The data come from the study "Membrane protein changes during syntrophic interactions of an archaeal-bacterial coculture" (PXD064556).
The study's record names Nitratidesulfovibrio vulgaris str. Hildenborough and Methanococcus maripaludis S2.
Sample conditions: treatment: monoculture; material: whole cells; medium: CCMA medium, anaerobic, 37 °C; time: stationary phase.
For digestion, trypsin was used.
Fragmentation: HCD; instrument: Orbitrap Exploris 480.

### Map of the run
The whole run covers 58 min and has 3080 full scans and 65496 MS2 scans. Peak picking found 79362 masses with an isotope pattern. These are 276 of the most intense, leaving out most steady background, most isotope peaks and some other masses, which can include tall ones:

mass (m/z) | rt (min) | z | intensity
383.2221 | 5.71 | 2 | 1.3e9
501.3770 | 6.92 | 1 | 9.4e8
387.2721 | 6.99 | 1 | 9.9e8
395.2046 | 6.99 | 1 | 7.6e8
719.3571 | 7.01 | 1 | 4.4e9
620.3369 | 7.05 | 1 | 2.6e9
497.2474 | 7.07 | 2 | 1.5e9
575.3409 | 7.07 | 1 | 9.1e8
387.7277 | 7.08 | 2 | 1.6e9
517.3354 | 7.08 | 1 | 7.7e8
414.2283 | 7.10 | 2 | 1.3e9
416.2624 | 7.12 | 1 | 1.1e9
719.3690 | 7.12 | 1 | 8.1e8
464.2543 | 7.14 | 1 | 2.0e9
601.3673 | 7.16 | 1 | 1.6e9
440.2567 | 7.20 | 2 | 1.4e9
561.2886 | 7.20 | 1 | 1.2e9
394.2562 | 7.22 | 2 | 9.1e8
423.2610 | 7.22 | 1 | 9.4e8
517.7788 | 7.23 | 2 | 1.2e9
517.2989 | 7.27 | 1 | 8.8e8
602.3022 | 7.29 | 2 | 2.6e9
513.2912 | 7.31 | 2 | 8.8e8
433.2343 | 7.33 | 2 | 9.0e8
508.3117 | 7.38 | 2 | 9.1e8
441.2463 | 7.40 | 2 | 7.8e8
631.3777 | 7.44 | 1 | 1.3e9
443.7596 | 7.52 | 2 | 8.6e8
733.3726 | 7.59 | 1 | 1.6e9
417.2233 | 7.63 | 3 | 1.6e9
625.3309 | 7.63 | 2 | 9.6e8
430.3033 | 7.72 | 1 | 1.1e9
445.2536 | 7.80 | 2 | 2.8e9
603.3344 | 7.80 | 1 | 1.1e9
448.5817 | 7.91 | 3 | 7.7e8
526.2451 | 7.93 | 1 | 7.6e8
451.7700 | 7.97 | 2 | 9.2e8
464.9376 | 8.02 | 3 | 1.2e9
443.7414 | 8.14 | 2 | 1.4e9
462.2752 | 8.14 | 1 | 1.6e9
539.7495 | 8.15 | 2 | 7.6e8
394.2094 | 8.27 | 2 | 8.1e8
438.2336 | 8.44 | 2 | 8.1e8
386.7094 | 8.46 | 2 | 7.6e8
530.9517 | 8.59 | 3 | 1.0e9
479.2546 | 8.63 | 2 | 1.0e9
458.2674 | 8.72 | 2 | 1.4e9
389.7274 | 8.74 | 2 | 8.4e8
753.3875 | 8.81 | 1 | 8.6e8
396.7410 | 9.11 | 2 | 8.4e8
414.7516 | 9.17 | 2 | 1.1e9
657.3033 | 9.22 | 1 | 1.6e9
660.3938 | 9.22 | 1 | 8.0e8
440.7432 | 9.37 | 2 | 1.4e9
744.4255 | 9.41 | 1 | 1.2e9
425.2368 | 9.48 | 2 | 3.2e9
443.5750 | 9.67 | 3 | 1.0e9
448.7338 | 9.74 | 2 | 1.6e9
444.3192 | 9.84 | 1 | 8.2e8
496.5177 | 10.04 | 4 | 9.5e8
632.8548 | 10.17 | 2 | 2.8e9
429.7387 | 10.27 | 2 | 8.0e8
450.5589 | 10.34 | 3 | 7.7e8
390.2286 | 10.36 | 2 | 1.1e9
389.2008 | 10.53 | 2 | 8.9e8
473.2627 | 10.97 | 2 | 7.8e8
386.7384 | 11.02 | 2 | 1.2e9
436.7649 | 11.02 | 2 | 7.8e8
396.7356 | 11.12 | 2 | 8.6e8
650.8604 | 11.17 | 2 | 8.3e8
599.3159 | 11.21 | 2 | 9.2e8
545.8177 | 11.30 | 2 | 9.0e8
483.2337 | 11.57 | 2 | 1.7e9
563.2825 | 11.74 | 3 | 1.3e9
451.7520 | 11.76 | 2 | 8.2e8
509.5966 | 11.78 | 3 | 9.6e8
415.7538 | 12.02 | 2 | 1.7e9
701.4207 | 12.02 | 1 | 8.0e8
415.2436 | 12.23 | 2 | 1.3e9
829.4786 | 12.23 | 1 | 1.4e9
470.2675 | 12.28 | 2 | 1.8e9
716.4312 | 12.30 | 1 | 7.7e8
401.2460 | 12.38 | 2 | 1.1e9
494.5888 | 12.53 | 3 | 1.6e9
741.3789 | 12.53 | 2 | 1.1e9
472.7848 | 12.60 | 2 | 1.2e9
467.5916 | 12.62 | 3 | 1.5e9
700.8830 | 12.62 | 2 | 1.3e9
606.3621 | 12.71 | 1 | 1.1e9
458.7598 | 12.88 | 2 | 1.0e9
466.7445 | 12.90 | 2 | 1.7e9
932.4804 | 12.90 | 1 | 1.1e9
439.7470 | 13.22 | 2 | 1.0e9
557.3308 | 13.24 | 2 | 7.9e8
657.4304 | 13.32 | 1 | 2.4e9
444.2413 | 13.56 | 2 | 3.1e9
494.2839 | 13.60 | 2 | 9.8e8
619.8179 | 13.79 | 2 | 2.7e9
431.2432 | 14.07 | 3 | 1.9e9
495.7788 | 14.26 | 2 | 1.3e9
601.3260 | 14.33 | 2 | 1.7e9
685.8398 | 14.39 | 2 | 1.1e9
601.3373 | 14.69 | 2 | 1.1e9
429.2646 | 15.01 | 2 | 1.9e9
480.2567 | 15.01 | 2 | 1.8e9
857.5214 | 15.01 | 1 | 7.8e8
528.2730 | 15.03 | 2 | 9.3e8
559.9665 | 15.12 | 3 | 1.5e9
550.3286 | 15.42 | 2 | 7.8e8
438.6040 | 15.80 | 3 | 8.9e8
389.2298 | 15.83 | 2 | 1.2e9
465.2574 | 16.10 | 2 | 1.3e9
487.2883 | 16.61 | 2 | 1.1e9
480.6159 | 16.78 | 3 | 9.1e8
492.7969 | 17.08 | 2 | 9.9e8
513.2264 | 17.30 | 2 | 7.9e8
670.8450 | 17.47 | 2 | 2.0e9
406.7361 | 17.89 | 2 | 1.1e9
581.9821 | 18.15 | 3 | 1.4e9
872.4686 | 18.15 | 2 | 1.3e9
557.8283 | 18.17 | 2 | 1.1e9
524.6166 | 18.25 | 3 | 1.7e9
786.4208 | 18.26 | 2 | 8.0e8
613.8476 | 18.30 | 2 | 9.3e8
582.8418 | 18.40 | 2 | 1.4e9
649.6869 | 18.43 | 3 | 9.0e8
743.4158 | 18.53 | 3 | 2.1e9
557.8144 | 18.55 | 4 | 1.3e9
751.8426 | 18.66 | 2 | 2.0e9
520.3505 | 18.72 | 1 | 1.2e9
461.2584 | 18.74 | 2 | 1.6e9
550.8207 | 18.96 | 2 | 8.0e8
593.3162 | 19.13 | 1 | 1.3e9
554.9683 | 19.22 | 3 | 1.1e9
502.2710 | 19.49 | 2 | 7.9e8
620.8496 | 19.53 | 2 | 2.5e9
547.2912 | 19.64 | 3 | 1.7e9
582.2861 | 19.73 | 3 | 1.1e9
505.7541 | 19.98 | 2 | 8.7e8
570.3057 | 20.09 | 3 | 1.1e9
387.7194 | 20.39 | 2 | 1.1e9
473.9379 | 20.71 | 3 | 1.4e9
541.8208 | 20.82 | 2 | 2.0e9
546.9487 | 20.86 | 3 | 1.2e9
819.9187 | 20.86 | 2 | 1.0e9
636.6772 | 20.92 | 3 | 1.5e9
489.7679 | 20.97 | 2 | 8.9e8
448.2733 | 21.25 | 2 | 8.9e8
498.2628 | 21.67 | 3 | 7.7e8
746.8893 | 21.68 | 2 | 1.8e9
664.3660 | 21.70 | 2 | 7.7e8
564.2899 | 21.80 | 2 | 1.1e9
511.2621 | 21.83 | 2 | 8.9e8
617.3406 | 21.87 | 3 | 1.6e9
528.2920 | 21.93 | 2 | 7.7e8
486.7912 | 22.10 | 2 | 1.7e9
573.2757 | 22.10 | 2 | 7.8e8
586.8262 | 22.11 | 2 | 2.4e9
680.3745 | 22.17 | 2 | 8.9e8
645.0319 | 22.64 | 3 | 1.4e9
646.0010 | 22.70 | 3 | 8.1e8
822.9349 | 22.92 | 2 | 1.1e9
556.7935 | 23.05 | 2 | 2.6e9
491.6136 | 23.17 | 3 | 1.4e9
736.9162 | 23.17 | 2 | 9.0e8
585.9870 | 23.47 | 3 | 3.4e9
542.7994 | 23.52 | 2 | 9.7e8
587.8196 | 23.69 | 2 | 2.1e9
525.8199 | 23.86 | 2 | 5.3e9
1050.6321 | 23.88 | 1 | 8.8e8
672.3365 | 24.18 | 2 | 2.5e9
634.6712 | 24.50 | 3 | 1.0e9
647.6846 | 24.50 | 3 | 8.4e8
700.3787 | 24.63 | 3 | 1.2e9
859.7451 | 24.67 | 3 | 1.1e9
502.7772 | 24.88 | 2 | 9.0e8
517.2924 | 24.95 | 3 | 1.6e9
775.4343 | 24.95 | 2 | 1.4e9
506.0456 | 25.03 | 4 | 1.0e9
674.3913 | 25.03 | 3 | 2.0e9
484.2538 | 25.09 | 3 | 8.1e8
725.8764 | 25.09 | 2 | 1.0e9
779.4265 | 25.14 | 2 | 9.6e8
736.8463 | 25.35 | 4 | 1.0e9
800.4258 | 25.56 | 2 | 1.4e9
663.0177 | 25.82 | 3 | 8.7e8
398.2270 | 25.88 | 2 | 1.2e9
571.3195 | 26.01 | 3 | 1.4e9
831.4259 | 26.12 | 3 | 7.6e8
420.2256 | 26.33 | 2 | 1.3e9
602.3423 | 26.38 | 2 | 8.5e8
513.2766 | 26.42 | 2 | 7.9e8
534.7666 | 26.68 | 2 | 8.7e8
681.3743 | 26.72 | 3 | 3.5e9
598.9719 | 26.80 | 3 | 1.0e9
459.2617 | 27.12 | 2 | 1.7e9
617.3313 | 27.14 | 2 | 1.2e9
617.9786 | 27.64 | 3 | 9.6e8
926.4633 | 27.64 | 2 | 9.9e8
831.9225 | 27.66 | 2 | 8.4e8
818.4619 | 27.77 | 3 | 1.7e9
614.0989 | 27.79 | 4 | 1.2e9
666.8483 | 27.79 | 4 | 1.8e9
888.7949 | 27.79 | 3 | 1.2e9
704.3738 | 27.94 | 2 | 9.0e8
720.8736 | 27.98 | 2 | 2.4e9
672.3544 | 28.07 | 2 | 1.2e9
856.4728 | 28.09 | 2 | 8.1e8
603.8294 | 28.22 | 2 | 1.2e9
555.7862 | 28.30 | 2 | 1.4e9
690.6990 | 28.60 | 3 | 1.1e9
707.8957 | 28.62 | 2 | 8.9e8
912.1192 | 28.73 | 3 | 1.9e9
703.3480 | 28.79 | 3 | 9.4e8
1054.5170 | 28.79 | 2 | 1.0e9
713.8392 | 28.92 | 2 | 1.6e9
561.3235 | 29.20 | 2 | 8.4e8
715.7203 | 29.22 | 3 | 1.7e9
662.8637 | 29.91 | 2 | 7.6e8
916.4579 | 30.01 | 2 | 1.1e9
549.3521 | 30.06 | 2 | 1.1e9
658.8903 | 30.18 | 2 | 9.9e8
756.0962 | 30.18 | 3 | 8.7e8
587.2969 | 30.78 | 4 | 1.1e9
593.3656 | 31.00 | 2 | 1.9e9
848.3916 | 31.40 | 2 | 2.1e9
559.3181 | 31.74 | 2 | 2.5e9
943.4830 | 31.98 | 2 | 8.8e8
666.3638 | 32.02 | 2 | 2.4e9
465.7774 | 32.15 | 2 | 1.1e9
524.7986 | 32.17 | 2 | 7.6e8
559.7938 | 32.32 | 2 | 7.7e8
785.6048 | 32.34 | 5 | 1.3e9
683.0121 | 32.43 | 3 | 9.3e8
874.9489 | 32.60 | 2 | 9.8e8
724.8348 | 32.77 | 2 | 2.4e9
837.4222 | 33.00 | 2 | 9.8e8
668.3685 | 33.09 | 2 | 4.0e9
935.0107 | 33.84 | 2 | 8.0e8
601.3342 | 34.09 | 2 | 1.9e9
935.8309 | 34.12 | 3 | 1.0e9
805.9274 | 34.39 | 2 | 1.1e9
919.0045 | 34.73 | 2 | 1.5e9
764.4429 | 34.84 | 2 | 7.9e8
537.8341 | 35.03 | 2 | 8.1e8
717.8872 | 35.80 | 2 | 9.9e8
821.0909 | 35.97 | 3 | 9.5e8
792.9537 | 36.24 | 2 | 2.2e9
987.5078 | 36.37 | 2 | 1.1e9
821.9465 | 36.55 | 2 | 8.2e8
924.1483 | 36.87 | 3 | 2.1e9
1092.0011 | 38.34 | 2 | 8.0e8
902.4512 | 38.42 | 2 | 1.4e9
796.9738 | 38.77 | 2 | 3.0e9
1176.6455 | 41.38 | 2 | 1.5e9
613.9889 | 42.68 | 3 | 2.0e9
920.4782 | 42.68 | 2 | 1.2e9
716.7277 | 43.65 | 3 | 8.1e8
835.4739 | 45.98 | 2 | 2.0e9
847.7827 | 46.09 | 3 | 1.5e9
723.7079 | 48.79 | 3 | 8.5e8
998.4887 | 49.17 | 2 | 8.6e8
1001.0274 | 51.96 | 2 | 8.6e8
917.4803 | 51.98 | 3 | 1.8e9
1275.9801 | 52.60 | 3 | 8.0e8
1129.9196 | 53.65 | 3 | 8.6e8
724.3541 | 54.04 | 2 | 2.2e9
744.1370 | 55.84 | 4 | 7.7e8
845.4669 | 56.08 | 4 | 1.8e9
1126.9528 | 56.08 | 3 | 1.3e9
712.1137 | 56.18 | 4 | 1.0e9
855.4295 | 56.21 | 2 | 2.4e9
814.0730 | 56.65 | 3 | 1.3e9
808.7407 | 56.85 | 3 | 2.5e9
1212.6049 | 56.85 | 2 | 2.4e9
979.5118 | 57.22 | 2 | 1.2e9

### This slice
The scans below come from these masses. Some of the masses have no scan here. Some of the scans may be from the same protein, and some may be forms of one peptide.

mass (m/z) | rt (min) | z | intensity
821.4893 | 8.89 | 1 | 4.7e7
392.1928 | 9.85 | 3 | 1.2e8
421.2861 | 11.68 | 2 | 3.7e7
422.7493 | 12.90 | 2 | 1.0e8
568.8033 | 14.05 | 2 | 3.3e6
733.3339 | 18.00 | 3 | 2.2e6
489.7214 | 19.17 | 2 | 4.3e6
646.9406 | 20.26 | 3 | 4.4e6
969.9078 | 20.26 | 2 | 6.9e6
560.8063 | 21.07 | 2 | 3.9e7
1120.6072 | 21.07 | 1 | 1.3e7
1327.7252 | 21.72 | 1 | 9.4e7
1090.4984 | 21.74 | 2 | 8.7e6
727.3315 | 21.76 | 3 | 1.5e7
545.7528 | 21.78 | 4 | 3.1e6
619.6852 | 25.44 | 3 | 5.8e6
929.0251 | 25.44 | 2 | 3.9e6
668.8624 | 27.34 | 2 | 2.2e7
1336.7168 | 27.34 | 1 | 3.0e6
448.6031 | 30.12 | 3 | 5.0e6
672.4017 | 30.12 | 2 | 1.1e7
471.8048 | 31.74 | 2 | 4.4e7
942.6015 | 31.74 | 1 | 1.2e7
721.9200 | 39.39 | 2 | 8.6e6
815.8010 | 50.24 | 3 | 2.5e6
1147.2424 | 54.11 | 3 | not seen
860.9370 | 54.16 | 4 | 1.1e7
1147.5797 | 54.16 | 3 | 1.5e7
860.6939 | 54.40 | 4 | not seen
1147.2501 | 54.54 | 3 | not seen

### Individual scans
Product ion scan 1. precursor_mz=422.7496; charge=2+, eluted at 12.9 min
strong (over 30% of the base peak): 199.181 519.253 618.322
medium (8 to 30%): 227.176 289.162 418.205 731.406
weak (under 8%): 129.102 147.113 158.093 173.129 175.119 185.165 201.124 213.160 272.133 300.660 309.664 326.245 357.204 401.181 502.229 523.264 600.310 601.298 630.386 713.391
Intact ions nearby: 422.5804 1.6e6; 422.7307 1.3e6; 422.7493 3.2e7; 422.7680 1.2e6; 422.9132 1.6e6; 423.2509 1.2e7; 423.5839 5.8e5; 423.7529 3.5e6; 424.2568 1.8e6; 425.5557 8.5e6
Top candidate: ILVTEGGR (firm)
Source protein: ATP/GTP-binding site motif A (P-loop):Molybdopterin-guanine dinucleotide biosynthesis protein (mobB, Q6LXB1)
Fragment annotation: 618.32 [y6] | 519.25 [y5] | 199.18 [a2] | 227.18 [b2] | 731.41 [y7] | 289.16 [y3] | 418.21 [y4] | 600.31 [y6-H2O] | 185.17 [internal-LV-CO] | 601.30 [y6-NH3] | 213.16 [internal-LV] | 272.13 [y3-NH3] | 201.12 [internal-VT] | 175.12 [y1] | 357.20 [y7-H2O++] | 502.23 [y5-NH3] | 326.25 [b3] | 300.66 [y6-H2O++] | 713.39 [y7-H2O] | 401.18 [y4-NH3] | 173.13 [internal-VT-CO] | 158.09 [y1-NH3] | 309.66 [y6++]

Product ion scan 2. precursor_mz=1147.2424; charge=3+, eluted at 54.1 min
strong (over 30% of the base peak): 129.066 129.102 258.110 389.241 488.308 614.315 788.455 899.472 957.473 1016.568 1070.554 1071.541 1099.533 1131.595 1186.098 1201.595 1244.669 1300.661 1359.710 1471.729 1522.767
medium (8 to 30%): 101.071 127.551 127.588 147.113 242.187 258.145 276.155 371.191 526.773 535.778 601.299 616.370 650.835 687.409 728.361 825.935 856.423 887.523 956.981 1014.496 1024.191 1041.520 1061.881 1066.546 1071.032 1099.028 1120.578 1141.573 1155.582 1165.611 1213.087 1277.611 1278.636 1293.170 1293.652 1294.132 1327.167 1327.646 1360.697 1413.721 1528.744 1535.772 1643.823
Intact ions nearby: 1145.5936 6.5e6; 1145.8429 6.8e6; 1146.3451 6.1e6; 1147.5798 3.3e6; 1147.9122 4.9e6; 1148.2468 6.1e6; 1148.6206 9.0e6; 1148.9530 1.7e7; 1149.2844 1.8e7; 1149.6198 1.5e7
Top candidate: GAELKDNQTIMVIDDFKYDINEVTAQVLEK (good)
Source protein: a variant or close relative of ATP/GTP-binding site motif A (P-loop):Molybdopterin-guanine dinucleotide biosynthesis protein (mobB, Q6LXB1)
Fragment annotation: 129.10 [y1-H2O] | 258.11 [b3] | 389.24 [y3] | 1070.55 [b10] | 788.46 [y7] | 957.47 [b9] | 1300.66 [b12] | 1099.53 [b19++ isotope] | 1016.57 [y9] | 614.32 [b6] | 129.07 [b2] | 488.31 [y4] | 1201.60 [b11] | 1141.57 [parent-NH3+++] | 371.19 [b4] | 856.42 [b8] | 147.11 [y1] | 1099.03 [b19++] | 687.41 [y6] | 276.16 [y2] | 616.37 [y5] | 601.30 [b11++] | 1041.52 [b18++] | 887.52 [y8] | 1155.58 [b20++] | 101.07 [a2] | 650.84 [b12++] | 242.19 [internal-LK] | 258.15 [y2-H2O] | 526.77 [b10-H2O++] | 728.36 [b7] | 535.78 [b10++] | 1643.82 [b15]

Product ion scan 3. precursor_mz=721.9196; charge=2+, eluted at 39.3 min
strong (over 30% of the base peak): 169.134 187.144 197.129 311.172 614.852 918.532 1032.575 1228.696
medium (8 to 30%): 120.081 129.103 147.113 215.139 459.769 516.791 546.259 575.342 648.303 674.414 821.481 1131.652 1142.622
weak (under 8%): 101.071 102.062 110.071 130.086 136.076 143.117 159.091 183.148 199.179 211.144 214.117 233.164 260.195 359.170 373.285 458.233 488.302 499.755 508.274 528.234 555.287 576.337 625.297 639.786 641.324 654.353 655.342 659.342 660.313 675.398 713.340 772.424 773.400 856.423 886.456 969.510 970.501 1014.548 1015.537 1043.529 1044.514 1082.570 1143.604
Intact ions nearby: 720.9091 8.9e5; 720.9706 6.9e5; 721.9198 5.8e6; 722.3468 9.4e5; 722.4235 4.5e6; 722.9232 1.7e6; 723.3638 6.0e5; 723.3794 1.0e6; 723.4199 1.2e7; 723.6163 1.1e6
Top candidate: TIPVNPFVSDIIK (firm)
Source protein: ATP/GTP-binding site motif A (P-loop):Molybdopterin-guanine dinucleotide biosynthesis protein (mobB, Q6LXB1)
Fragment annotation: 918.53 [y8] | 187.14 [a2] | 1032.58 [y9] | 311.17 [internal-PVN] | 197.13 [b2-H2O] | 614.85 [y11++] | 1228.70 [y11] | 129.10 [y1-H2O] | 215.14 [b2] | 575.34 [y5] | 516.79 [y9++] | 459.77 [y8++] | 147.11 [y1] | 1131.65 [y10] | 120.08 [imm(F)] | 674.41 [y6] | 821.48 [y7] | 546.26 [internal-PFVSD] | 659.34 [internal-PFVSDI] | 373.29 [y3] | 260.20 [y2] | 508.27 [b5-NH3] | 130.09 [y1-NH3] | 359.17 [internal-NPF] | 183.15 [internal-IP-CO] | 214.12 [internal-VN] | 211.14 [internal-IP]

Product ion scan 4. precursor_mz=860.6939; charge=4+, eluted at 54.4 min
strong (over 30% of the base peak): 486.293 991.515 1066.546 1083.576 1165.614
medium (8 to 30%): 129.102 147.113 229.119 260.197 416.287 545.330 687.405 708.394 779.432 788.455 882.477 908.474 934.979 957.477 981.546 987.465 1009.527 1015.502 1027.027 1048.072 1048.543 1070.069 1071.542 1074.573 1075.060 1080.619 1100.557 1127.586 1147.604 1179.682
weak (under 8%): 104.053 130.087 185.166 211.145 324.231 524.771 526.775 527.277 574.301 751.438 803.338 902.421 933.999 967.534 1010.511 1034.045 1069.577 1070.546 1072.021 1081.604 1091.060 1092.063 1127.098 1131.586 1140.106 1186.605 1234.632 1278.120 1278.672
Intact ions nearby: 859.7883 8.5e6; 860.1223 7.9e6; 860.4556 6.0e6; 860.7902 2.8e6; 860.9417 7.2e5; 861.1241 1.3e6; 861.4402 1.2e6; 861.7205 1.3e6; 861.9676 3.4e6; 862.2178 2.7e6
The same neutral mass as scan 2, at another charge and at about the same time. Shared peaks include that scan's b9, b10, y1, y6 and y7.
Top candidate: GAELKDNQTIMVIDDFKYDINEVTAQVLEK (tentative)
Source protein: a variant or close relative of ATP/GTP-binding site motif A (P-loop):Molybdopterin-guanine dinucleotide biosynthesis protein (mobB, Q6LXB1), if the peptide is right
Fragment annotation: 129.10 [y1-H2O] | 788.46 [y7] | 147.11 [y1] | 687.41 [y6] | 957.48 [b9] | 1070.55 [b10] | 104.05 [imm(M)] | 130.09 [y1-NH3] | 527.28 [b10-H2O++ isotope] | 526.78 [b10-H2O++]

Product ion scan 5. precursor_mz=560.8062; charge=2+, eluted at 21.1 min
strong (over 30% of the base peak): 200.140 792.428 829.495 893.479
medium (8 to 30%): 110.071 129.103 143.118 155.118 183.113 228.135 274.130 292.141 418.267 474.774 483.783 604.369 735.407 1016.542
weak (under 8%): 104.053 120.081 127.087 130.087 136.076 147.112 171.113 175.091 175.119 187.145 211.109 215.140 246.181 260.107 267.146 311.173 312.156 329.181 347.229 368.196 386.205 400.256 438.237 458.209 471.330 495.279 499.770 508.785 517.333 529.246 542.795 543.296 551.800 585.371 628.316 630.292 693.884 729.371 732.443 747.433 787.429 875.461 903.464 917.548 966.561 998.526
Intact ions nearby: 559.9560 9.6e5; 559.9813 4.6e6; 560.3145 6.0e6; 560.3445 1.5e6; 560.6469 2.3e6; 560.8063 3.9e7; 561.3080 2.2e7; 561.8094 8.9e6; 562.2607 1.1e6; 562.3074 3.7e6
Top candidate: NLTGMSVATVK (firm)
Source protein: ATP/GTP-binding site motif A (P-loop):Molybdopterin-guanine dinucleotide biosynthesis protein (mobB, Q6LXB1)
Fragment annotation: 200.14 [a2] | 893.48 [y9] | 792.43 [y8] | 228.14 [b2] | 604.37 [y6] | 418.27 [y4] | 143.12 [internal-VA-CO] | 129.10 [y1-H2O] | 735.41 [y7] | 329.18 [b3] | 147.11 [y1] | 347.23 [y3] | 875.46 [y9-H2O] | 551.80 [parent-H2O++] | 187.15 [internal-LT-CO] | 438.24 [y9-H2O++] | 517.33 [y5] | 311.17 [b3-H2O] | 130.09 [y1-NH3] | 104.05 [imm(M)] | 312.16 [b3-NH3] | 211.11 [b2-NH3] | 400.26 [y4-H2O] | 215.14 [internal-LT] | 368.20 [b4-H2O] | 171.11 [internal-VA] | 386.21 [b4] | 246.18 [y2] | 495.28 [y10-NH3++]

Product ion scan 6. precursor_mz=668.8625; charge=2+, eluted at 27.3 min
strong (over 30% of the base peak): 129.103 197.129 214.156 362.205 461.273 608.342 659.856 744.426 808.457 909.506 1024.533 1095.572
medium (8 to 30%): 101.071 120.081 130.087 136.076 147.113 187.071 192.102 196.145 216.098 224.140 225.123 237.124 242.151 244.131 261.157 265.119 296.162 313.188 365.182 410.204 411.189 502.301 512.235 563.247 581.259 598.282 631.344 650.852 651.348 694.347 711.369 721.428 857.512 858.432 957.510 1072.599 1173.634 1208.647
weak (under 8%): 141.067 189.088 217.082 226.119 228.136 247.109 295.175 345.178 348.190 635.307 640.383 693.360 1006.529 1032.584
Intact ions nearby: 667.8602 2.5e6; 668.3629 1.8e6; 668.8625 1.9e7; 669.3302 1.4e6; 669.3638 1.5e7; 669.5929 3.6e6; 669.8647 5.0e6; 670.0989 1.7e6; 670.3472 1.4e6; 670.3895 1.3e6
Top candidate: QLADTSIFVTNK (firm)
Source protein: ATP/GTP-binding site motif A (P-loop):Molybdopterin-guanine dinucleotide biosynthesis protein (mobB, Q6LXB1)
Fragment annotation: 659.86 [parent-H2O++] | 1095.57 [y10] | 214.16 [a2] | 362.21 [y3] | 608.34 [y5] | 129.10 [y1-H2O] | 808.46 [y7] | 1024.53 [y9] | 909.51 [y8] | 461.27 [y4] | 261.16 [y2] | 242.15 [b2] | 721.43 [y6] | 858.43 [b8-H2O] | 512.24 [b5-NH3] | 224.14 [b2-H2O] | 147.11 [y1] | 957.51 [b9-H2O] | 410.20 [b4-H2O] | 120.08 [imm(F)] | 711.37 [b7-H2O] | 296.16 [b3-NH3] | 101.07 [a1] | 313.19 [b3] | 411.19 [b4-NH3] | 216.10 [internal-TN] | 225.12 [b2-NH3] | 187.07 [internal-AD] | 130.09 [y1-NH3] | 598.28 [b6-H2O] | 1208.65 [y11] | 244.13 [y2-NH3] | 348.19 [internal-SIF] | 295.18 [b3-H2O] | 217.08 [internal-DT] | 189.09 [internal-TS] | 1006.53 [y9-H2O] | 345.18 [y3-NH3]

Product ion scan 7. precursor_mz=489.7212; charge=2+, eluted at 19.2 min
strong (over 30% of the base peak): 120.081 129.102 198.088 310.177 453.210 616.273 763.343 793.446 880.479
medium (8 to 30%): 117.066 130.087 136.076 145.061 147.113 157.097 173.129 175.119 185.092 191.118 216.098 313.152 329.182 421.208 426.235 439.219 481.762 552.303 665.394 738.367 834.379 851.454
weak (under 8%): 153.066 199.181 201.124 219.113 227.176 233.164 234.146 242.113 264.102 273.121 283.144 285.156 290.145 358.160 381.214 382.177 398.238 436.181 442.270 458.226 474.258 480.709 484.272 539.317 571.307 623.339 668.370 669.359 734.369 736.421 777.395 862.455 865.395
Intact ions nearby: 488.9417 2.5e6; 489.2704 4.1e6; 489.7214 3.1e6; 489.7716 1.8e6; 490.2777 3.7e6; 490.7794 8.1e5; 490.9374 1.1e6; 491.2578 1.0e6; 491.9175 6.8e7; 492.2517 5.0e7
Top candidate: GSAFYYDR (firm)
Source protein: ATP/GTP-binding site motif A (P-loop):Molybdopterin-guanine dinucleotide biosynthesis protein (mobB, Q6LXB1)
Fragment annotation: 616.27 [y4] | 763.34 [y5] | 120.08 [imm(F)] | 453.21 [y3] | 198.09 [b3-H2O] | 834.38 [y6] | 136.08 [imm(Y)] | 175.12 [y1] | 191.12 [internal-AF-CO] | 216.10 [b3] | 145.06 [b2] | 117.07 [a2] | 290.15 [y2] | 382.18 [y5++] | 436.18 [y3-NH3] | 273.12 [y2-NH3] | 219.11 [internal-AF]
Probable co-eluting peptide: KLDEIFSK, 2+, precursor 490.28. Ions: 147.11 [y1] | 234.15 [y2] | 381.21 [y3] | 623.34 [y5] | 738.37 [y6] | 851.45 [y7]

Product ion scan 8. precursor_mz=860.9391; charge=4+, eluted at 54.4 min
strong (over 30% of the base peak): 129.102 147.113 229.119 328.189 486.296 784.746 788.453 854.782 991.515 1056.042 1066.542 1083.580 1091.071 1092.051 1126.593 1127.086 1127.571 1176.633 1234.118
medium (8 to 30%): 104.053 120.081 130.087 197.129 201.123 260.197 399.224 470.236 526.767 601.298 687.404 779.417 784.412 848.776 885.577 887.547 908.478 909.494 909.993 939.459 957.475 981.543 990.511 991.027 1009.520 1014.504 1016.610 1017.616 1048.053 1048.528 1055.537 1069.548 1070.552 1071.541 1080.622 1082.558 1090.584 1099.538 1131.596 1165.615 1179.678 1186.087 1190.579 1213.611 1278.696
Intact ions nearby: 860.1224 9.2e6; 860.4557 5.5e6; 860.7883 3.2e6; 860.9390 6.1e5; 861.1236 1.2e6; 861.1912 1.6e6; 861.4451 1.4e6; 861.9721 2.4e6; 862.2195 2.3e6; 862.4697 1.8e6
Top candidate: GAELKDNQTIMVIDDFKYDIDEVTAQVLEK (good)
Source protein: ATP/GTP-binding site motif A (P-loop):Molybdopterin-guanine dinucleotide biosynthesis protein (mobB, Q6LXB1)
Fragment annotation: 129.10 [y1-H2O] | 147.11 [y1] | 788.45 [y7] | 328.19 [internal-VID] | 1234.12 [y21-NH3++] | 1070.55 [b10] | 957.48 [b9] | 526.77 [b10-H2O++] | 104.05 [imm(M)] | 470.24 [b9-H2O++] | 687.40 [y6] | 601.30 [b11++] | 939.46 [b9-H2O] | 130.09 [y1-NH3] | 120.08 [imm(F)] | 1186.09 [y20++] | 1131.60 [y10] | 1014.50 [y17++]
Probable co-eluting peptide: IPLLGQEMVVVKLDTDDDLAIVGTEAYEGVIK, 4+, precursor 861.71. Ions: 260.20 [y2] | 908.48 [y8] | 981.54 [b9] | 1009.52 [y9] | 1066.54 [y10] | 1080.62 [b10] | 1165.62 [y11] | 1179.68 [b11] | 1278.70 [y12]

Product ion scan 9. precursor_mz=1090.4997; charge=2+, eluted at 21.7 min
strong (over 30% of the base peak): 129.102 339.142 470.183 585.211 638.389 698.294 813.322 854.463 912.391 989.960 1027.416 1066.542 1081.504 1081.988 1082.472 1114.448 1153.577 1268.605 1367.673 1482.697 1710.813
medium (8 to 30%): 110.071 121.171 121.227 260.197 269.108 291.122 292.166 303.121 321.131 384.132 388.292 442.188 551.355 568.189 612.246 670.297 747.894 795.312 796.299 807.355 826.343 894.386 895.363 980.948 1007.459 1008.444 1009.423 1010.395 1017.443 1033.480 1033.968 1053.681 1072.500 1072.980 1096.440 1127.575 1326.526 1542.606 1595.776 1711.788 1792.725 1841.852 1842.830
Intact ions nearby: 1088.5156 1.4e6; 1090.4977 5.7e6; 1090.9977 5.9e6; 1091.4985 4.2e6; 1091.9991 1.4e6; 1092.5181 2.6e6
Top candidate: NSHMDLDVDSPDTDSYKLK (firm)
Source protein: ATP/GTP-binding site motif A (P-loop):Molybdopterin-guanine dinucleotide biosynthesis protein (mobB, Q6LXB1)
Fragment annotation: 1081.99 [parent-NH3++] | 989.96 [y17++] | 1153.58 [y10] | 339.14 [b3] | 813.32 [b7] | 585.21 [b5] | 1027.42 [b9] | 1268.61 [y11] | 1066.54 [y9] | 698.29 [b6] | 470.18 [b4] | 1482.70 [y13] | 912.39 [b8] | 1367.67 [y12] | 638.39 [y5] | 854.46 [y7] | 1710.81 [y15] | 129.10 [y1-H2O] | 1114.45 [b10] | 321.13 [b3-H2O] | 1017.44 [b18++] | 1841.85 [y16] | 1595.78 [y14] | 1033.48 [y18++] | 110.07 [imm(H)] | 388.29 [y3] | 1326.53 [b12] | 551.36 [y4] | 980.95 [y17-H2O++] | 1542.61 [b14] | 1096.44 [b10-H2O] | 384.13 [internal-HMD] | 670.30 [a6] | 796.30 [b7-NH3] | 260.20 [y2] | 442.19 [a4] | 1008.44 [b18-H2O++] | 269.11 [internal-HM] | 1010.40 [b9-NH3] | 568.19 [b5-NH3] | 894.39 [b8-H2O] | 292.17 [internal-YK] | 895.36 [b8-NH3] | 795.31 [b7-H2O]

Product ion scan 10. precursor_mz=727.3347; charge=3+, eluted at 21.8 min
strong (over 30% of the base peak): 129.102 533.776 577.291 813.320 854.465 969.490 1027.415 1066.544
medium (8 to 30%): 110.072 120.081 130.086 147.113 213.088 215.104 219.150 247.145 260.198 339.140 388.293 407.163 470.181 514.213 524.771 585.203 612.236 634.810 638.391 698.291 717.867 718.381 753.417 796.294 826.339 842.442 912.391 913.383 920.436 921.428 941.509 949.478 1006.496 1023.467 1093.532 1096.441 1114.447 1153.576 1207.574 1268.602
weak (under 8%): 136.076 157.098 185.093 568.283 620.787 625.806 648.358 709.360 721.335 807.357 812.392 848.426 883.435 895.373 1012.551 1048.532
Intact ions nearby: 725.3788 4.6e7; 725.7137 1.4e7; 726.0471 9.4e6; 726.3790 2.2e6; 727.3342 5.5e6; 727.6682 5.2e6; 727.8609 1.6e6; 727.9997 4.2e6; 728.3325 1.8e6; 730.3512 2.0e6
The same neutral mass as scan 9, in a different charge state and at about the same time. Shared peaks include that scan's b10, y2, y3, y5, y7, y9, y10 and y11.
Top candidate: NSHMDLDVDSPDTDSYKLK (firm)
Source protein: ATP/GTP-binding site motif A (P-loop):Molybdopterin-guanine dinucleotide biosynthesis protein (mobB, Q6LXB1)
Fragment annotation: 813.32 [b7] | 533.78 [y9++] | 1066.54 [y9] | 577.29 [y10++] | 969.49 [y8] | 1027.42 [b9] | 129.10 [y1-H2O] | 854.47 [y7] | 912.39 [b8] | 1114.45 [b10] | 1153.58 [y10] | 698.29 [b6] | 147.11 [y1] | 638.39 [y5] | 585.20 [b5] | 524.77 [y9-H2O++] | 407.16 [b7++] | 753.42 [y6] | 1268.60 [y11] | 215.10 [internal-DV] | 339.14 [b3] | 1096.44 [b10-H2O] | 213.09 [internal-PD] | 470.18 [b4] | 260.20 [y2] | 130.09 [y1-NH3] | 514.21 [b9++] | 110.07 [imm(H)] | 796.29 [b7-NH3] | 388.29 [y3] | 634.81 [y11++] | 921.43 [y16++] | 721.34 [parent-H2O+++] | 136.08 [imm(Y)] | 568.28 [y10-H2O++] | 157.10 [internal-SP-CO] | 185.09 [internal-SP] | 1048.53 [y9-H2O] | 625.81 [y11-H2O++]
Probable co-eluting peptide: FVNSGTEATMGAIR, 2+, precursor 727.36. Ions: 247.15 [b2] | 848.43 [y8] | 949.48 [y9] | 1006.50 [y10] | 1093.53 [y11] | 1207.57 [y12]

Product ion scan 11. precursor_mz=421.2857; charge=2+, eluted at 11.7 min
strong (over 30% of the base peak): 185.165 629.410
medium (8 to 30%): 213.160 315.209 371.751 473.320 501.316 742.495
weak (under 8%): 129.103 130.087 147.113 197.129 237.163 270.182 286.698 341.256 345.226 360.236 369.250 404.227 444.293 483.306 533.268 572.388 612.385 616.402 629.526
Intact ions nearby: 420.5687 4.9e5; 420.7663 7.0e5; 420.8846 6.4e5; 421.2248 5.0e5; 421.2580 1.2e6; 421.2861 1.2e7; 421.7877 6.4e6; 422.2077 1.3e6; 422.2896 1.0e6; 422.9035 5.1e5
Top candidate: VIGVIGRK (firm)
Source protein: ATP/GTP-binding site motif A (P-loop):Molybdopterin-guanine dinucleotide biosynthesis protein (mobB, Q6LXB1)
Fragment annotation: 629.41 [y6] | 185.17 [a2] | 473.32 [y4] | 371.75 [y7++] | 213.16 [b2] | 742.50 [y7] | 315.21 [y6++] | 270.18 [b3] | 129.10 [y1-H2O] | 360.24 [y3] | 572.39 [y5] | 612.39 [y6-NH3] | 341.26 [a4] | 147.11 [y1] | 369.25 [b4] | 286.70 [y5++] | 130.09 [y1-NH3] | 237.16 [y4++]

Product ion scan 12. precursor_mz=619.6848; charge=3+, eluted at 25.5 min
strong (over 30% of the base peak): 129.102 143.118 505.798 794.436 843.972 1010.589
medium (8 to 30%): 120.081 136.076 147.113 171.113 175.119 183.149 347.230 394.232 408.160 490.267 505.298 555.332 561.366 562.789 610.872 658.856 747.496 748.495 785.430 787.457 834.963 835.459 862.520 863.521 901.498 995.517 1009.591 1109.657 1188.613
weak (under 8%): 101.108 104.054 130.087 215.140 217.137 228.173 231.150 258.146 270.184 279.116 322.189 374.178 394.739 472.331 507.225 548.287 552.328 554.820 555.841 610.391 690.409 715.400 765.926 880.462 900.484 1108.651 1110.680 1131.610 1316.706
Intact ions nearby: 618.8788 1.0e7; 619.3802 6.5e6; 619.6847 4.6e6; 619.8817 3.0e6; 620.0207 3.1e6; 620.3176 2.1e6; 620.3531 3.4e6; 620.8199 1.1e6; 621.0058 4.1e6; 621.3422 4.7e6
Top candidate: GIVGTLKGTENPETISIK (firm)
Source protein: ATP/GTP-binding site motif A (P-loop):Molybdopterin-guanine dinucleotide biosynthesis protein (mobB, Q6LXB1)
Fragment annotation: 129.10 [y1-H2O] | 143.12 [a2] | 843.97 [y16++] | 794.44 [y15++] | 787.46 [y7] | 171.11 [b2] | 1188.61 [y11] | 394.23 [y7++] | 147.11 [y1] | 835.46 [y16-NH3++] | 658.86 [y12++] | 785.43 [y15-H2O++] | 834.96 [y16-H2O++] | 561.37 [y5] | 901.50 [y8] | 347.23 [y3] | 765.93 [y14++] | 715.40 [y13++] | 258.15 [internal-VGT] | 1316.71 [y12] | 130.09 [y1-NH3] | 690.41 [y6] | 101.11 [imm(K)] | 270.18 [b3]
Probable co-eluting peptide: KVFDKFLAIR, 2+, precursor 618.88. Ions: 175.12 [y1] | 228.17 [b2] | 490.27 [b4] | 862.52 [y7] | 1009.59 [y8] | 1108.65 [y9]

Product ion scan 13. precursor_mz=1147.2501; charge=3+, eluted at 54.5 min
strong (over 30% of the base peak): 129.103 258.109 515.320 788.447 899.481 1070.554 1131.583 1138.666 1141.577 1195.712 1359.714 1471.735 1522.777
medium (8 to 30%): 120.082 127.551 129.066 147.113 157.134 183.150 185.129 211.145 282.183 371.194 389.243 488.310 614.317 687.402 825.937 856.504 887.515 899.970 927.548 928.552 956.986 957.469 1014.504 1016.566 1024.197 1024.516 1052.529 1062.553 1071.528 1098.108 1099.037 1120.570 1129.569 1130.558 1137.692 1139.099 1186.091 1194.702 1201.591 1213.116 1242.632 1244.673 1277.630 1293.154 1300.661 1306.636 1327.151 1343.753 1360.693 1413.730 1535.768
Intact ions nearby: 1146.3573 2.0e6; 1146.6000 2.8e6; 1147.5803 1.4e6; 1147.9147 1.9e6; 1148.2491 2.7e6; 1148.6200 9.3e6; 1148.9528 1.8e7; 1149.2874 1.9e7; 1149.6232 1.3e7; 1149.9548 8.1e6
The same precursor as scan 2 and at about the same time. Shared peaks include that scan's b19++, y1, y3, y4, y6, y7, y8 and y9.
Top candidate: GAELKDNQTIMVIDDFKYDINEVTAQVLEK (firm)
Source protein: a variant or close relative of ATP/GTP-binding site motif A (P-loop):Molybdopterin-guanine dinucleotide biosynthesis protein (mobB, Q6LXB1)
Fragment annotation: 129.10 [y1-H2O] | 258.11 [b3] | 1070.55 [b10] | 1141.58 [parent-NH3+++] | 788.45 [y7] | 1300.66 [b12] | 1099.04 [b19++] | 389.24 [y3] | 147.11 [y1] | 957.47 [b9] | 1201.59 [b11] | 1016.57 [y9] | 371.19 [b4] | 129.07 [b2] | 887.52 [y8] | 614.32 [b6] | 687.40 [y6] | 488.31 [y4] | 120.08 [imm(F)] | 1052.53 [b10-H2O]

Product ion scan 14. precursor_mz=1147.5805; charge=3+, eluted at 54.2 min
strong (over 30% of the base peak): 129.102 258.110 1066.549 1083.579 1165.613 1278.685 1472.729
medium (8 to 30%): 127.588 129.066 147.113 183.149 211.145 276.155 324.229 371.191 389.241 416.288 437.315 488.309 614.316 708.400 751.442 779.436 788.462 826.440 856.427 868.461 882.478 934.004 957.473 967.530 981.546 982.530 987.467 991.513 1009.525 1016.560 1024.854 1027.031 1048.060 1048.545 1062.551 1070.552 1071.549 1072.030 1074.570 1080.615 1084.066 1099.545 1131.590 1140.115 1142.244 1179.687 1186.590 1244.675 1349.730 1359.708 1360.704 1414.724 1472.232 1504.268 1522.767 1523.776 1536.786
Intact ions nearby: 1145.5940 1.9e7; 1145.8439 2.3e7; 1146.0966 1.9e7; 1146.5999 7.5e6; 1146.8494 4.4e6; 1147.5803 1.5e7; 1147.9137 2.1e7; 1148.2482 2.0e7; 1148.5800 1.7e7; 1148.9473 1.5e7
The same neutral mass as scan 8, at another charge and at about the same time. The peaks in common include that scan's b9, b10, y1, y7 and y10.
Top candidate: GAELKDNQTIMVIDDFKYDIDEVTAQVLEK (firm)
Source protein: ATP/GTP-binding site motif A (P-loop):Molybdopterin-guanine dinucleotide biosynthesis protein (mobB, Q6LXB1)
Fragment annotation: 129.10 [y1-H2O] | 258.11 [b3] | 389.24 [y3] | 1523.78 [y13 isotope] | 1131.59 [y10] | 129.07 [b2] | 788.46 [y7] | 147.11 [y1] | 1360.70 [y12 isotope] | 1522.77 [y13] | 957.47 [b9] | 1070.55 [b10] | 371.19 [b4] | 1359.71 [y12] | 488.31 [y4] | 856.43 [b8] | 276.16 [y2] | 614.32 [b6] | 1016.56 [y9] | 1244.68 [y11]

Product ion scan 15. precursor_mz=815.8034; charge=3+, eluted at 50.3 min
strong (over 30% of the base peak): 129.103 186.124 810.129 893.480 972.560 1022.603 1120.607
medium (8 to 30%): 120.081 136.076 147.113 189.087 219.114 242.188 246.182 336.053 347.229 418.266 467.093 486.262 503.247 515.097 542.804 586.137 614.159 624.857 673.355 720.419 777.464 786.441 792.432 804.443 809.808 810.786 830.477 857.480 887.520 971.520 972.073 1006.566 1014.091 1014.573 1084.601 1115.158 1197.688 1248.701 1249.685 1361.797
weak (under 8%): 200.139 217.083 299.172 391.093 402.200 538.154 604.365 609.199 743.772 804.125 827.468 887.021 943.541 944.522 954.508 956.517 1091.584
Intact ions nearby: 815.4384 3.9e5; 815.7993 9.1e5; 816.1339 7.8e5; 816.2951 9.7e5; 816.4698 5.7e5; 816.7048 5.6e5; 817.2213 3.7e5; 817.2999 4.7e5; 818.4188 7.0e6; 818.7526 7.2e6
Compared with scan 5, this peptide measures about 1324.79 Da heavier. The peaks in common include scan 5's y1, y2, y3, y4, y6, y8 and y9.
Top candidate: DTGKTGLIANILKNLTGMSVATVK (firm)
Source protein: ATP/GTP-binding site motif A (P-loop):Molybdopterin-guanine dinucleotide biosynthesis protein (mobB, Q6LXB1)
Fragment annotation: 129.10 [y1-H2O] | 1120.61 [y11] | 893.48 [y9] | 1022.60 [y20++] | 810.13 [parent-NH3+++] | 186.12 [internal-GK] | 792.43 [y8] | 971.52 [b10] | 1248.70 [y12] | 1006.57 [y10] | 1084.60 [b11] | 972.07 [y19++] | 857.48 [b9] | 1197.69 [b12] | 147.11 [y1] | 624.86 [y12++] | 809.81 [parent-H2O+++] | 786.44 [b8] | 503.25 [b5] | 1361.80 [y13] | 347.23 [y3] | 418.27 [y4] | 542.80 [b11++] | 242.19 [internal-LK] | 246.18 [y2] | 720.42 [b14++] | 673.36 [b7] | 486.26 [b10++] | 887.52 [y17++ isotope] | 1115.16 [y22++] | 1014.09 [y20-NH3++] | 830.48 [y16++] | 189.09 [a2] | 1014.57 [b20++] | 743.77 [y22+++] | 299.17 [internal-IAN] | 887.02 [y17++] | 604.37 [y6] | 956.52 [b19-NH3++] | 217.08 [b2] | 402.20 [b4]

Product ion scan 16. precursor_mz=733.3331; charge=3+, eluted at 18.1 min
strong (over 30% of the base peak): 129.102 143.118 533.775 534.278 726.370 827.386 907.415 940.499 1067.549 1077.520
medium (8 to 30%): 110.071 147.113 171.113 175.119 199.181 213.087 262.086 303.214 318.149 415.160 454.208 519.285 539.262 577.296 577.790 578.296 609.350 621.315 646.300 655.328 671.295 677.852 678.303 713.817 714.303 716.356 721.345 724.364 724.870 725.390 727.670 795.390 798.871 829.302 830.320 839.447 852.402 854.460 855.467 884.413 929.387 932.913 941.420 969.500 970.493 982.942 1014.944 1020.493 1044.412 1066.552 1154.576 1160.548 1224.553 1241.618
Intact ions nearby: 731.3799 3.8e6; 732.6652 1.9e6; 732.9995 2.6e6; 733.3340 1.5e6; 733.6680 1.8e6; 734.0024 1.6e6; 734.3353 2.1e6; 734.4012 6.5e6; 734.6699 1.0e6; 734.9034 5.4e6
Top candidate: NSHM(ox)DLDVDSPDTDSYKLK selected as M+2 (fair); NSH(ox)MDLDVDSPDTDSYKLK selected as M+2 (speculative)
Source protein: ATP/GTP-binding site motif A (P-loop):Molybdopterin-guanine dinucleotide biosynthesis protein (mobB, Q6LXB1), if the peptide is right
Fragment annotation (best match): 534.28 [y9++ isotope] | 1067.55 [y9 isotope] | 129.10 [y1-H2O] | 533.78 [y9++] | 829.30 [b7] | 1066.55 [y9] | 855.47 [y7 isotope] | 147.11 [y1] | 969.50 [y8] | 577.30 [y10++] | 415.16 [b7++] | 854.46 [y7] | 110.07 [imm(H)]

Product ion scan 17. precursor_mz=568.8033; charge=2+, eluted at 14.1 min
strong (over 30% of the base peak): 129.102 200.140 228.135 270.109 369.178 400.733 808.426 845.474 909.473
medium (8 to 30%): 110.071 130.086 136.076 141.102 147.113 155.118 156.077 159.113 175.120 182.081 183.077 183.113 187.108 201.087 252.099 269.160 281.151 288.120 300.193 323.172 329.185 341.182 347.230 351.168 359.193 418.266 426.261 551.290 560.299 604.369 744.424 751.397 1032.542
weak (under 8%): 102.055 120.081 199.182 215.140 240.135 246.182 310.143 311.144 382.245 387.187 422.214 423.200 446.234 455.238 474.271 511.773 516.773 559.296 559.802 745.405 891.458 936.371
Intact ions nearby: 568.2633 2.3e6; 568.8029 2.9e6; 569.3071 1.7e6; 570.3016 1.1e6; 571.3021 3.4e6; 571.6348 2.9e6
Against scan 5, this peptide measures about 15.99 Da heavier. Shared peaks include that scan's b2, b3, y1, y2, y3, y4 and y6. Shifted by that mass: scan 5's y7 to 751.40, y8 to 808.43, y9 to 909.47.
Top candidate: NLTGM(ox)SVATVK (firm)
Source protein: ATP/GTP-binding site motif A (P-loop):Molybdopterin-guanine dinucleotide biosynthesis protein (mobB, Q6LXB1)
Fragment annotation: 200.14 [a2] | 909.47 [y9] | 129.10 [y1-H2O] | 845.47 [y9-CH4SO] | 808.43 [y8] | 228.14 [b2] | 369.18 [b4-NH3] | 744.42 [y8-CH4SO] | 147.11 [y1] | 604.37 [y6] | 418.27 [y4] | 359.19 [internal-SVAT] | 347.23 [y3] | 751.40 [y7] | 130.09 [y1-NH3] | 329.19 [b3] | 559.80 [parent-H2O++] | 446.23 [y9-H2O++] | 246.18 [y2] | 455.24 [y9++] | 891.46 [y9-H2O]

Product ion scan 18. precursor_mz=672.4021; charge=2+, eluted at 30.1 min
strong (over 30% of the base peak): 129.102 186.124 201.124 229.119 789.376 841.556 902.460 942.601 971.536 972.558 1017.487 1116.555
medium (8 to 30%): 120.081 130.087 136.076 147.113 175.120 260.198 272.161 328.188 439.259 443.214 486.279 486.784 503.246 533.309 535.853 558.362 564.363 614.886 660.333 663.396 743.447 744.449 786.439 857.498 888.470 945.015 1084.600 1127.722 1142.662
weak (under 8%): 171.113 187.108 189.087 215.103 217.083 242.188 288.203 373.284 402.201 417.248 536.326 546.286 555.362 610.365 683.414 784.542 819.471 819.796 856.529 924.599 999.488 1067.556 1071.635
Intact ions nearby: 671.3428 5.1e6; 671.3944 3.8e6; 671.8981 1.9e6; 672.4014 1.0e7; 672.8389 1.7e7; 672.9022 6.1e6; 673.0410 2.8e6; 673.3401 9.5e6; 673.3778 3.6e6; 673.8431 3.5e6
Against scan 15, the neutral mass is about 1101.60 Da lighter. Recurring here: scan 15's b2, b4, b5, b8, b11 and y1. Shifted by that mass, divided by the ion's charge: scan 15's y13 to 260.20 (y2 here), y22++ to 564.36 (y11++ here).
Top candidate: DTGKTGLIANILK (firm)
Source protein: ATP/GTP-binding site motif A (P-loop):Molybdopterin-guanine dinucleotide biosynthesis protein (mobB, Q6LXB1)
Fragment annotation: 129.10 [y1-H2O] | 942.60 [y9] | 841.56 [y8] | 147.11 [y1] | 260.20 [y2] | 272.16 [internal-TGL] | 614.89 [y12++] | 663.40 [parent-H2O++] | 558.36 [y5] | 564.36 [y11++] | 1084.60 [b11] | 503.25 [b5] | 535.85 [y10++] | 1127.72 [y11] | 786.44 [b8] | 130.09 [y1-NH3] | 402.20 [b4] | 217.08 [b2] | 924.60 [y9-H2O] | 189.09 [a2] | 242.19 [y2-H2O] | 373.28 [y3] | 555.36 [y11-H2O++]
Probable co-eluting peptide: DIVDLENEELR, 2+, precursor 672.84. Ions: 175.12 [y1] | 229.12 [b2] | 288.20 [y2] | 328.19 [b3] | 417.25 [y3] | 443.21 [b4] | 546.29 [y4] | 660.33 [y5] | 789.38 [y6] | 902.46 [y7] | 1017.49 [y8] | 1116.56 [y9]

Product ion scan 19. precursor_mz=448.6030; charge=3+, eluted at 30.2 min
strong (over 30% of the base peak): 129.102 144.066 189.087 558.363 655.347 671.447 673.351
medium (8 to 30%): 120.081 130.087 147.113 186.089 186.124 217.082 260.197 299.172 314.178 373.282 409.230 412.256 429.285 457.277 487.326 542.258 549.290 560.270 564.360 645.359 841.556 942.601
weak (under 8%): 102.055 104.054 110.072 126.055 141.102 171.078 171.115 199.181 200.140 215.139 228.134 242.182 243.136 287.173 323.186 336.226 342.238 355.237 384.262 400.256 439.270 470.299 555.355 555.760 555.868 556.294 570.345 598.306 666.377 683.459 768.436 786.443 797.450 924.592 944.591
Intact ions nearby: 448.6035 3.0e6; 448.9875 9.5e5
The same neutral mass as scan 18, in a different charge state and at about the same time. Recurring here: scan 18's b8, y1, y2, y3, y5, y8, y9 and y11++.
Top candidate: DTGKTGLIANILK (firm)
Source protein: ATP/GTP-binding site motif A (P-loop):Molybdopterin-guanine dinucleotide biosynthesis protein (mobB, Q6LXB1)
Fragment annotation: 558.36 [y5] | 129.10 [y1-H2O] | 189.09 [a2] | 673.35 [b7] | 655.35 [b7-H2O] | 671.45 [y6] | 942.60 [y9] | 186.12 [internal-GK] | 260.20 [y2] | 299.17 [internal-IAN] | 487.33 [y4] | 564.36 [y11++] | 147.11 [y1] | 841.56 [y8] | 560.27 [b6] | 217.08 [b2] | 186.09 [internal-AN] | 645.36 [a7] | 373.28 [y3] | 412.26 [internal-LIAN] | 542.26 [b6-H2O] | 130.09 [y1-NH3] | 555.36 [y11-H2O++] | 384.26 [y7-NH3++] | 200.14 [internal-NI-CO] | 470.30 [y4-NH3] | 786.44 [b8] | 336.23 [y6++] | 228.13 [internal-NI] | 924.59 [y9-H2O] | 355.24 [internal-GLIA] | 400.26 [internal-KTGL] | 171.12 [internal-GL] | 768.44 [b8-H2O] | 287.17 [internal-TGK]

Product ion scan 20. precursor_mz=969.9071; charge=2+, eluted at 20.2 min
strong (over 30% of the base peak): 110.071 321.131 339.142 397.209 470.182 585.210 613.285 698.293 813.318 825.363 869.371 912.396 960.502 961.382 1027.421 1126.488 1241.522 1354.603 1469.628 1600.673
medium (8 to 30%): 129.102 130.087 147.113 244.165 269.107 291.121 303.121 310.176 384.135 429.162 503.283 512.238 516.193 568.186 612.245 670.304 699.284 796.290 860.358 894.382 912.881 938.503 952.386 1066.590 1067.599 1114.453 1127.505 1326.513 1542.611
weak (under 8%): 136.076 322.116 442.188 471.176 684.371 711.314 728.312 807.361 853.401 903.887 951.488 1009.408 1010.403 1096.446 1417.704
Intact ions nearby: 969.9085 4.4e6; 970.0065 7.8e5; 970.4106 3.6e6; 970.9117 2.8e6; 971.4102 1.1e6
Compared with scan 10, this peptide measures about 241.18 Da lighter. Shared peaks include that scan's b4, b5, b6, b7, b8, b9, b10 and y1. Moved by the same mass: scan 10's y5 to 397.21 (y3 here), y6 to 512.24 (y4 here), y7 to 613.29 (y5 here), y8 to 728.31 (y6 here), y9 to 825.36 (y7 here).
Top candidate: NSHMDLDVDSPDTDSYK (firm)
Source protein: ATP/GTP-binding site motif A (P-loop):Molybdopterin-guanine dinucleotide biosynthesis protein (mobB, Q6LXB1)
Fragment annotation: 912.40 [b8] | 869.37 [y15++] | 1027.42 [b9] | 339.14 [b3] | 1469.63 [y13] | 1241.52 [y11] | 825.36 [y7] | 961.38 [parent-NH3++] | 813.32 [b7] | 1126.49 [y10] | 1600.67 [y14] | 585.21 [b5] | 397.21 [y3] | 470.18 [b4] | 613.29 [y5] | 321.13 [b3-H2O] | 110.07 [imm(H)] | 1354.60 [y12] | 698.29 [b6] | 1114.45 [b10] | 384.14 [internal-HMD] | 310.18 [y2] | 147.11 [y1] | 912.88 [y16++] | 512.24 [y4] | 269.11 [internal-HM] | 129.10 [y1-H2O] | 429.16 [internal-PDTD] | 568.19 [b5-NH3] | 516.19 [internal-PDTDS] | 894.38 [b8-H2O] | 796.29 [b7-NH3] | 670.30 [a6] | 130.09 [y1-NH3] | 1542.61 [b14] | 860.36 [y15-H2O++] | 136.08 [imm(Y)] | 442.19 [a4] | 728.31 [y6] | 1010.40 [b9-H2O isotope] | 903.89 [y16-H2O++] | 1096.45 [b10-H2O] | 807.36 [y7-H2O] | 1009.41 [b9-H2O] | 322.12 [b3-NH3]

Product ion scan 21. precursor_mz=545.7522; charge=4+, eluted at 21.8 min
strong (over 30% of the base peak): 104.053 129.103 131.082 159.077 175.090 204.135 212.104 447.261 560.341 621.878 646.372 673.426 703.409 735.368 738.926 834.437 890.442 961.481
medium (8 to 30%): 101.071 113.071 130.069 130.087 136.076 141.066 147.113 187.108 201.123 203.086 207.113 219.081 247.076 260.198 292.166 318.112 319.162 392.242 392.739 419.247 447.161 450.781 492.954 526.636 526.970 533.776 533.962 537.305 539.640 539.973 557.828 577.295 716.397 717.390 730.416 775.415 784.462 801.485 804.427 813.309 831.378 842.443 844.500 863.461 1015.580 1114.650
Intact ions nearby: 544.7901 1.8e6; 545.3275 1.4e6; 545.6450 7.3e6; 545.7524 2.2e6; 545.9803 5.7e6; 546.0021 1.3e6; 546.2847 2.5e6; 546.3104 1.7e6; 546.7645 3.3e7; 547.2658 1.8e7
The same neutral mass as scan 10, at another charge and at about the same time. The peaks in common include scan 10's y1, y2, y9++ and y10++.
Top candidate: NSHMDLDVDSPDTDSYKLK (good)
Source protein: ATP/GTP-binding site motif A (P-loop):Molybdopterin-guanine dinucleotide biosynthesis protein (mobB, Q6LXB1)
Fragment annotation: 129.10 [y1-H2O] | 104.05 [imm(M)] | 533.78 [y9++] | 136.08 [imm(Y)] | 147.11 [y1] | 260.20 [y2] | 577.30 [y10++] | 130.09 [y1-NH3]

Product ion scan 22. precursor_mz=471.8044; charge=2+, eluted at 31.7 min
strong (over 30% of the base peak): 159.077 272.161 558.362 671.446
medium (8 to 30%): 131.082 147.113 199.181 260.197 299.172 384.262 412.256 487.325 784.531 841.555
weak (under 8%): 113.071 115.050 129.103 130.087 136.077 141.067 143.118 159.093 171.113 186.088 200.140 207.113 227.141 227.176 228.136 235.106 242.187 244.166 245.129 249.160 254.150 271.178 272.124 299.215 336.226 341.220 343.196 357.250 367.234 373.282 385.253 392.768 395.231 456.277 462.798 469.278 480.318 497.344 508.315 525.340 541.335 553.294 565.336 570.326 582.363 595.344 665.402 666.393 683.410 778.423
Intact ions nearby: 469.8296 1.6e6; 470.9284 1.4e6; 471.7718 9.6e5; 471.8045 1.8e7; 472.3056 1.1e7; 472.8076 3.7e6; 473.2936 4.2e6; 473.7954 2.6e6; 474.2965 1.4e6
Relative to scan 19, this peptide measures about 401.19 Da lighter. The peaks in common include scan 19's y1, y2, y3, y4, y5, y6, y6++ and y8. Moved by the same mass: scan 19's b6 to 159.08 (b2 here), b7 to 272.16 (b3 here).
Top candidate: TGLIANILK (firm)
Source protein: ATP/GTP-binding site motif A (P-loop):Molybdopterin-guanine dinucleotide biosynthesis protein (mobB, Q6LXB1)
Fragment annotation: 671.45 [y6] | 558.36 [y5] | 272.16 [b3] | 159.08 [b2] | 841.56 [y8] | 784.53 [y7] | 299.17 [internal-IAN] | 412.26 [internal-LIAN] | 199.18 [internal-LI-CO] | 260.20 [y2] | 487.33 [y4] | 131.08 [a2] | 147.11 [y1] | 186.09 [internal-AN] | 373.28 [y3] | 143.12 [internal-GL-CO] | 227.18 [internal-LI] | 129.10 [y1-H2O] | 130.09 [y1-NH3] | 254.15 [b3-H2O] | 336.23 [y6++] | 228.14 [internal-NI] | 341.22 [internal-NIL] | 367.23 [b4-H2O] | 462.80 [parent-H2O++] | 244.17 [y4++] | 200.14 [internal-NI-CO] | 683.41 [b7] | 570.33 [b6] | 242.19 [y2-H2O] | 541.34 [y5-NH3] | 392.77 [y7++] | 171.11 [internal-GL] | 553.29 [b6-NH3] | 141.07 [b2-H2O] | 665.40 [b7-H2O]

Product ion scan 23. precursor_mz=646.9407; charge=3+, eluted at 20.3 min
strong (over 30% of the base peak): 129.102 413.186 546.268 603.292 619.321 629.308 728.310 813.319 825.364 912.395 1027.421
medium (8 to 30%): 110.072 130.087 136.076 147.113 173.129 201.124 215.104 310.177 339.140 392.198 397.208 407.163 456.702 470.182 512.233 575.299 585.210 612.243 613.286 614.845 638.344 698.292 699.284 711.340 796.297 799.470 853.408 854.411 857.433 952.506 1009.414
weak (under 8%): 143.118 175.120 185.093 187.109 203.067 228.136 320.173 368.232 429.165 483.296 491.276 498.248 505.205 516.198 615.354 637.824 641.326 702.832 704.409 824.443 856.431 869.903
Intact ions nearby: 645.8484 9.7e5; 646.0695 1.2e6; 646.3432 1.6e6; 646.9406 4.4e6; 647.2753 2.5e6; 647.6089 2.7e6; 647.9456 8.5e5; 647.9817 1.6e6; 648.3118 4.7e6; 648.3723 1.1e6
The same neutral mass as scan 20, in a different charge state and at about the same time. Shared peaks include that scan's b9, y1, y2, y3, y4, y5, y6 and y7.
Top candidate: NSHMDLDVDSPDTDSYK (firm)
Source protein: ATP/GTP-binding site motif A (P-loop):Molybdopterin-guanine dinucleotide biosynthesis protein (mobB, Q6LXB1)
Fragment annotation: 813.32 [b7] | 825.36 [y7] | 413.19 [y7++] | 1027.42 [b9] | 912.40 [b8] | 129.10 [y1-H2O] | 728.31 [y6] | 585.21 [b5] | 613.29 [y5] | 698.29 [b6] | 147.11 [y1] | 456.70 [b8++] | 110.07 [imm(H)] | 339.14 [b3] | 215.10 [internal-DV] | 397.21 [y3] | 1009.41 [b9-H2O] | 136.08 [imm(Y)] | 407.16 [b7++] | 796.30 [b7-NH3] | 130.09 [y1-NH3] | 310.18 [y2] | 470.18 [b4] | 512.23 [y4] | 505.21 [b9-H2O++] | 187.11 [internal-DV-CO] | 185.09 [internal-SP] | 203.07 [internal-DS] | 516.20 [internal-PDTDS] | 429.17 [internal-PDTD]

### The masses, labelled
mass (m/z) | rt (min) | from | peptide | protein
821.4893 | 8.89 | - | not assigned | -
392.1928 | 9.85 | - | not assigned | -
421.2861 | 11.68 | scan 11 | VIGVIGRK | mobB
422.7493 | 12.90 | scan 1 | ILVTEGGR | mobB
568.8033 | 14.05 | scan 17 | NLTGM(ox)SVATVK | mobB
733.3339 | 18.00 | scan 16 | NSHM(ox)DLDVDSPDTDSYKLK selected as M+2 (uncertain) | mobB, if the peptide is right
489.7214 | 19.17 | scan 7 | GSAFYYDR | mobB
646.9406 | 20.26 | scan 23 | NSHMDLDVDSPDTDSYK | mobB
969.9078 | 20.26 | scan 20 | NSHMDLDVDSPDTDSYK | mobB
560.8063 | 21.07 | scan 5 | NLTGMSVATVK | mobB
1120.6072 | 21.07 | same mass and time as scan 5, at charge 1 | NLTGMSVATVK | mobB
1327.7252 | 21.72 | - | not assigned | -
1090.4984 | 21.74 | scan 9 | NSHMDLDVDSPDTDSYKLK | mobB
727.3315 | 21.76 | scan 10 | NSHMDLDVDSPDTDSYKLK | mobB
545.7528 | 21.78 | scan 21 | NSHMDLDVDSPDTDSYKLK | mobB
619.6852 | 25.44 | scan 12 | GIVGTLKGTENPETISIK | mobB
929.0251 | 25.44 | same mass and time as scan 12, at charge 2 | GIVGTLKGTENPETISIK | mobB
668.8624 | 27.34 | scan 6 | QLADTSIFVTNK | mobB
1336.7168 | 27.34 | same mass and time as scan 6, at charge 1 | QLADTSIFVTNK | mobB
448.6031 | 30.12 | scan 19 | DTGKTGLIANILK | mobB
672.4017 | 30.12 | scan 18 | DTGKTGLIANILK | mobB
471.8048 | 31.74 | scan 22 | TGLIANILK | mobB
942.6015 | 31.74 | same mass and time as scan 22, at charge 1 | TGLIANILK | mobB
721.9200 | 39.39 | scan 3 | TIPVNPFVSDIIK | mobB
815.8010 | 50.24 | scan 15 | DTGKTGLIANILKNLTGMSVATVK | mobB
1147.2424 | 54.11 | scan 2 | GAELKDNQTIMVIDDFKYDINEVTAQVLEK | a variant or close relative of mobB
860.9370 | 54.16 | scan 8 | GAELKDNQTIMVIDDFKYDIDEVTAQVLEK | mobB
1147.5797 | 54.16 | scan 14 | GAELKDNQTIMVIDDFKYDIDEVTAQVLEK | mobB
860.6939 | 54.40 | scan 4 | GAELKDNQTIMVIDDFKYDINEVTAQVLEK (uncertain) | a variant or close relative of mobB, if the peptide is right
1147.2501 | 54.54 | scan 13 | GAELKDNQTIMVIDDFKYDINEVTAQVLEK | a variant or close relative of mobB

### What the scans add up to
- Scans 1, 2, 3, 5, 6, 7, 8, 9, 10, 11, 12, 13, 14, 15, 17, 18, 19, 20, 21, 22 and 23: 14 peptides of ATP/GTP-binding site motif A (P-loop):Molybdopterin-guanine dinucleotide biosynthesis protein (mobB, Q6LXB1) or of its close relatives. Scans 4 and 16 may belong here too.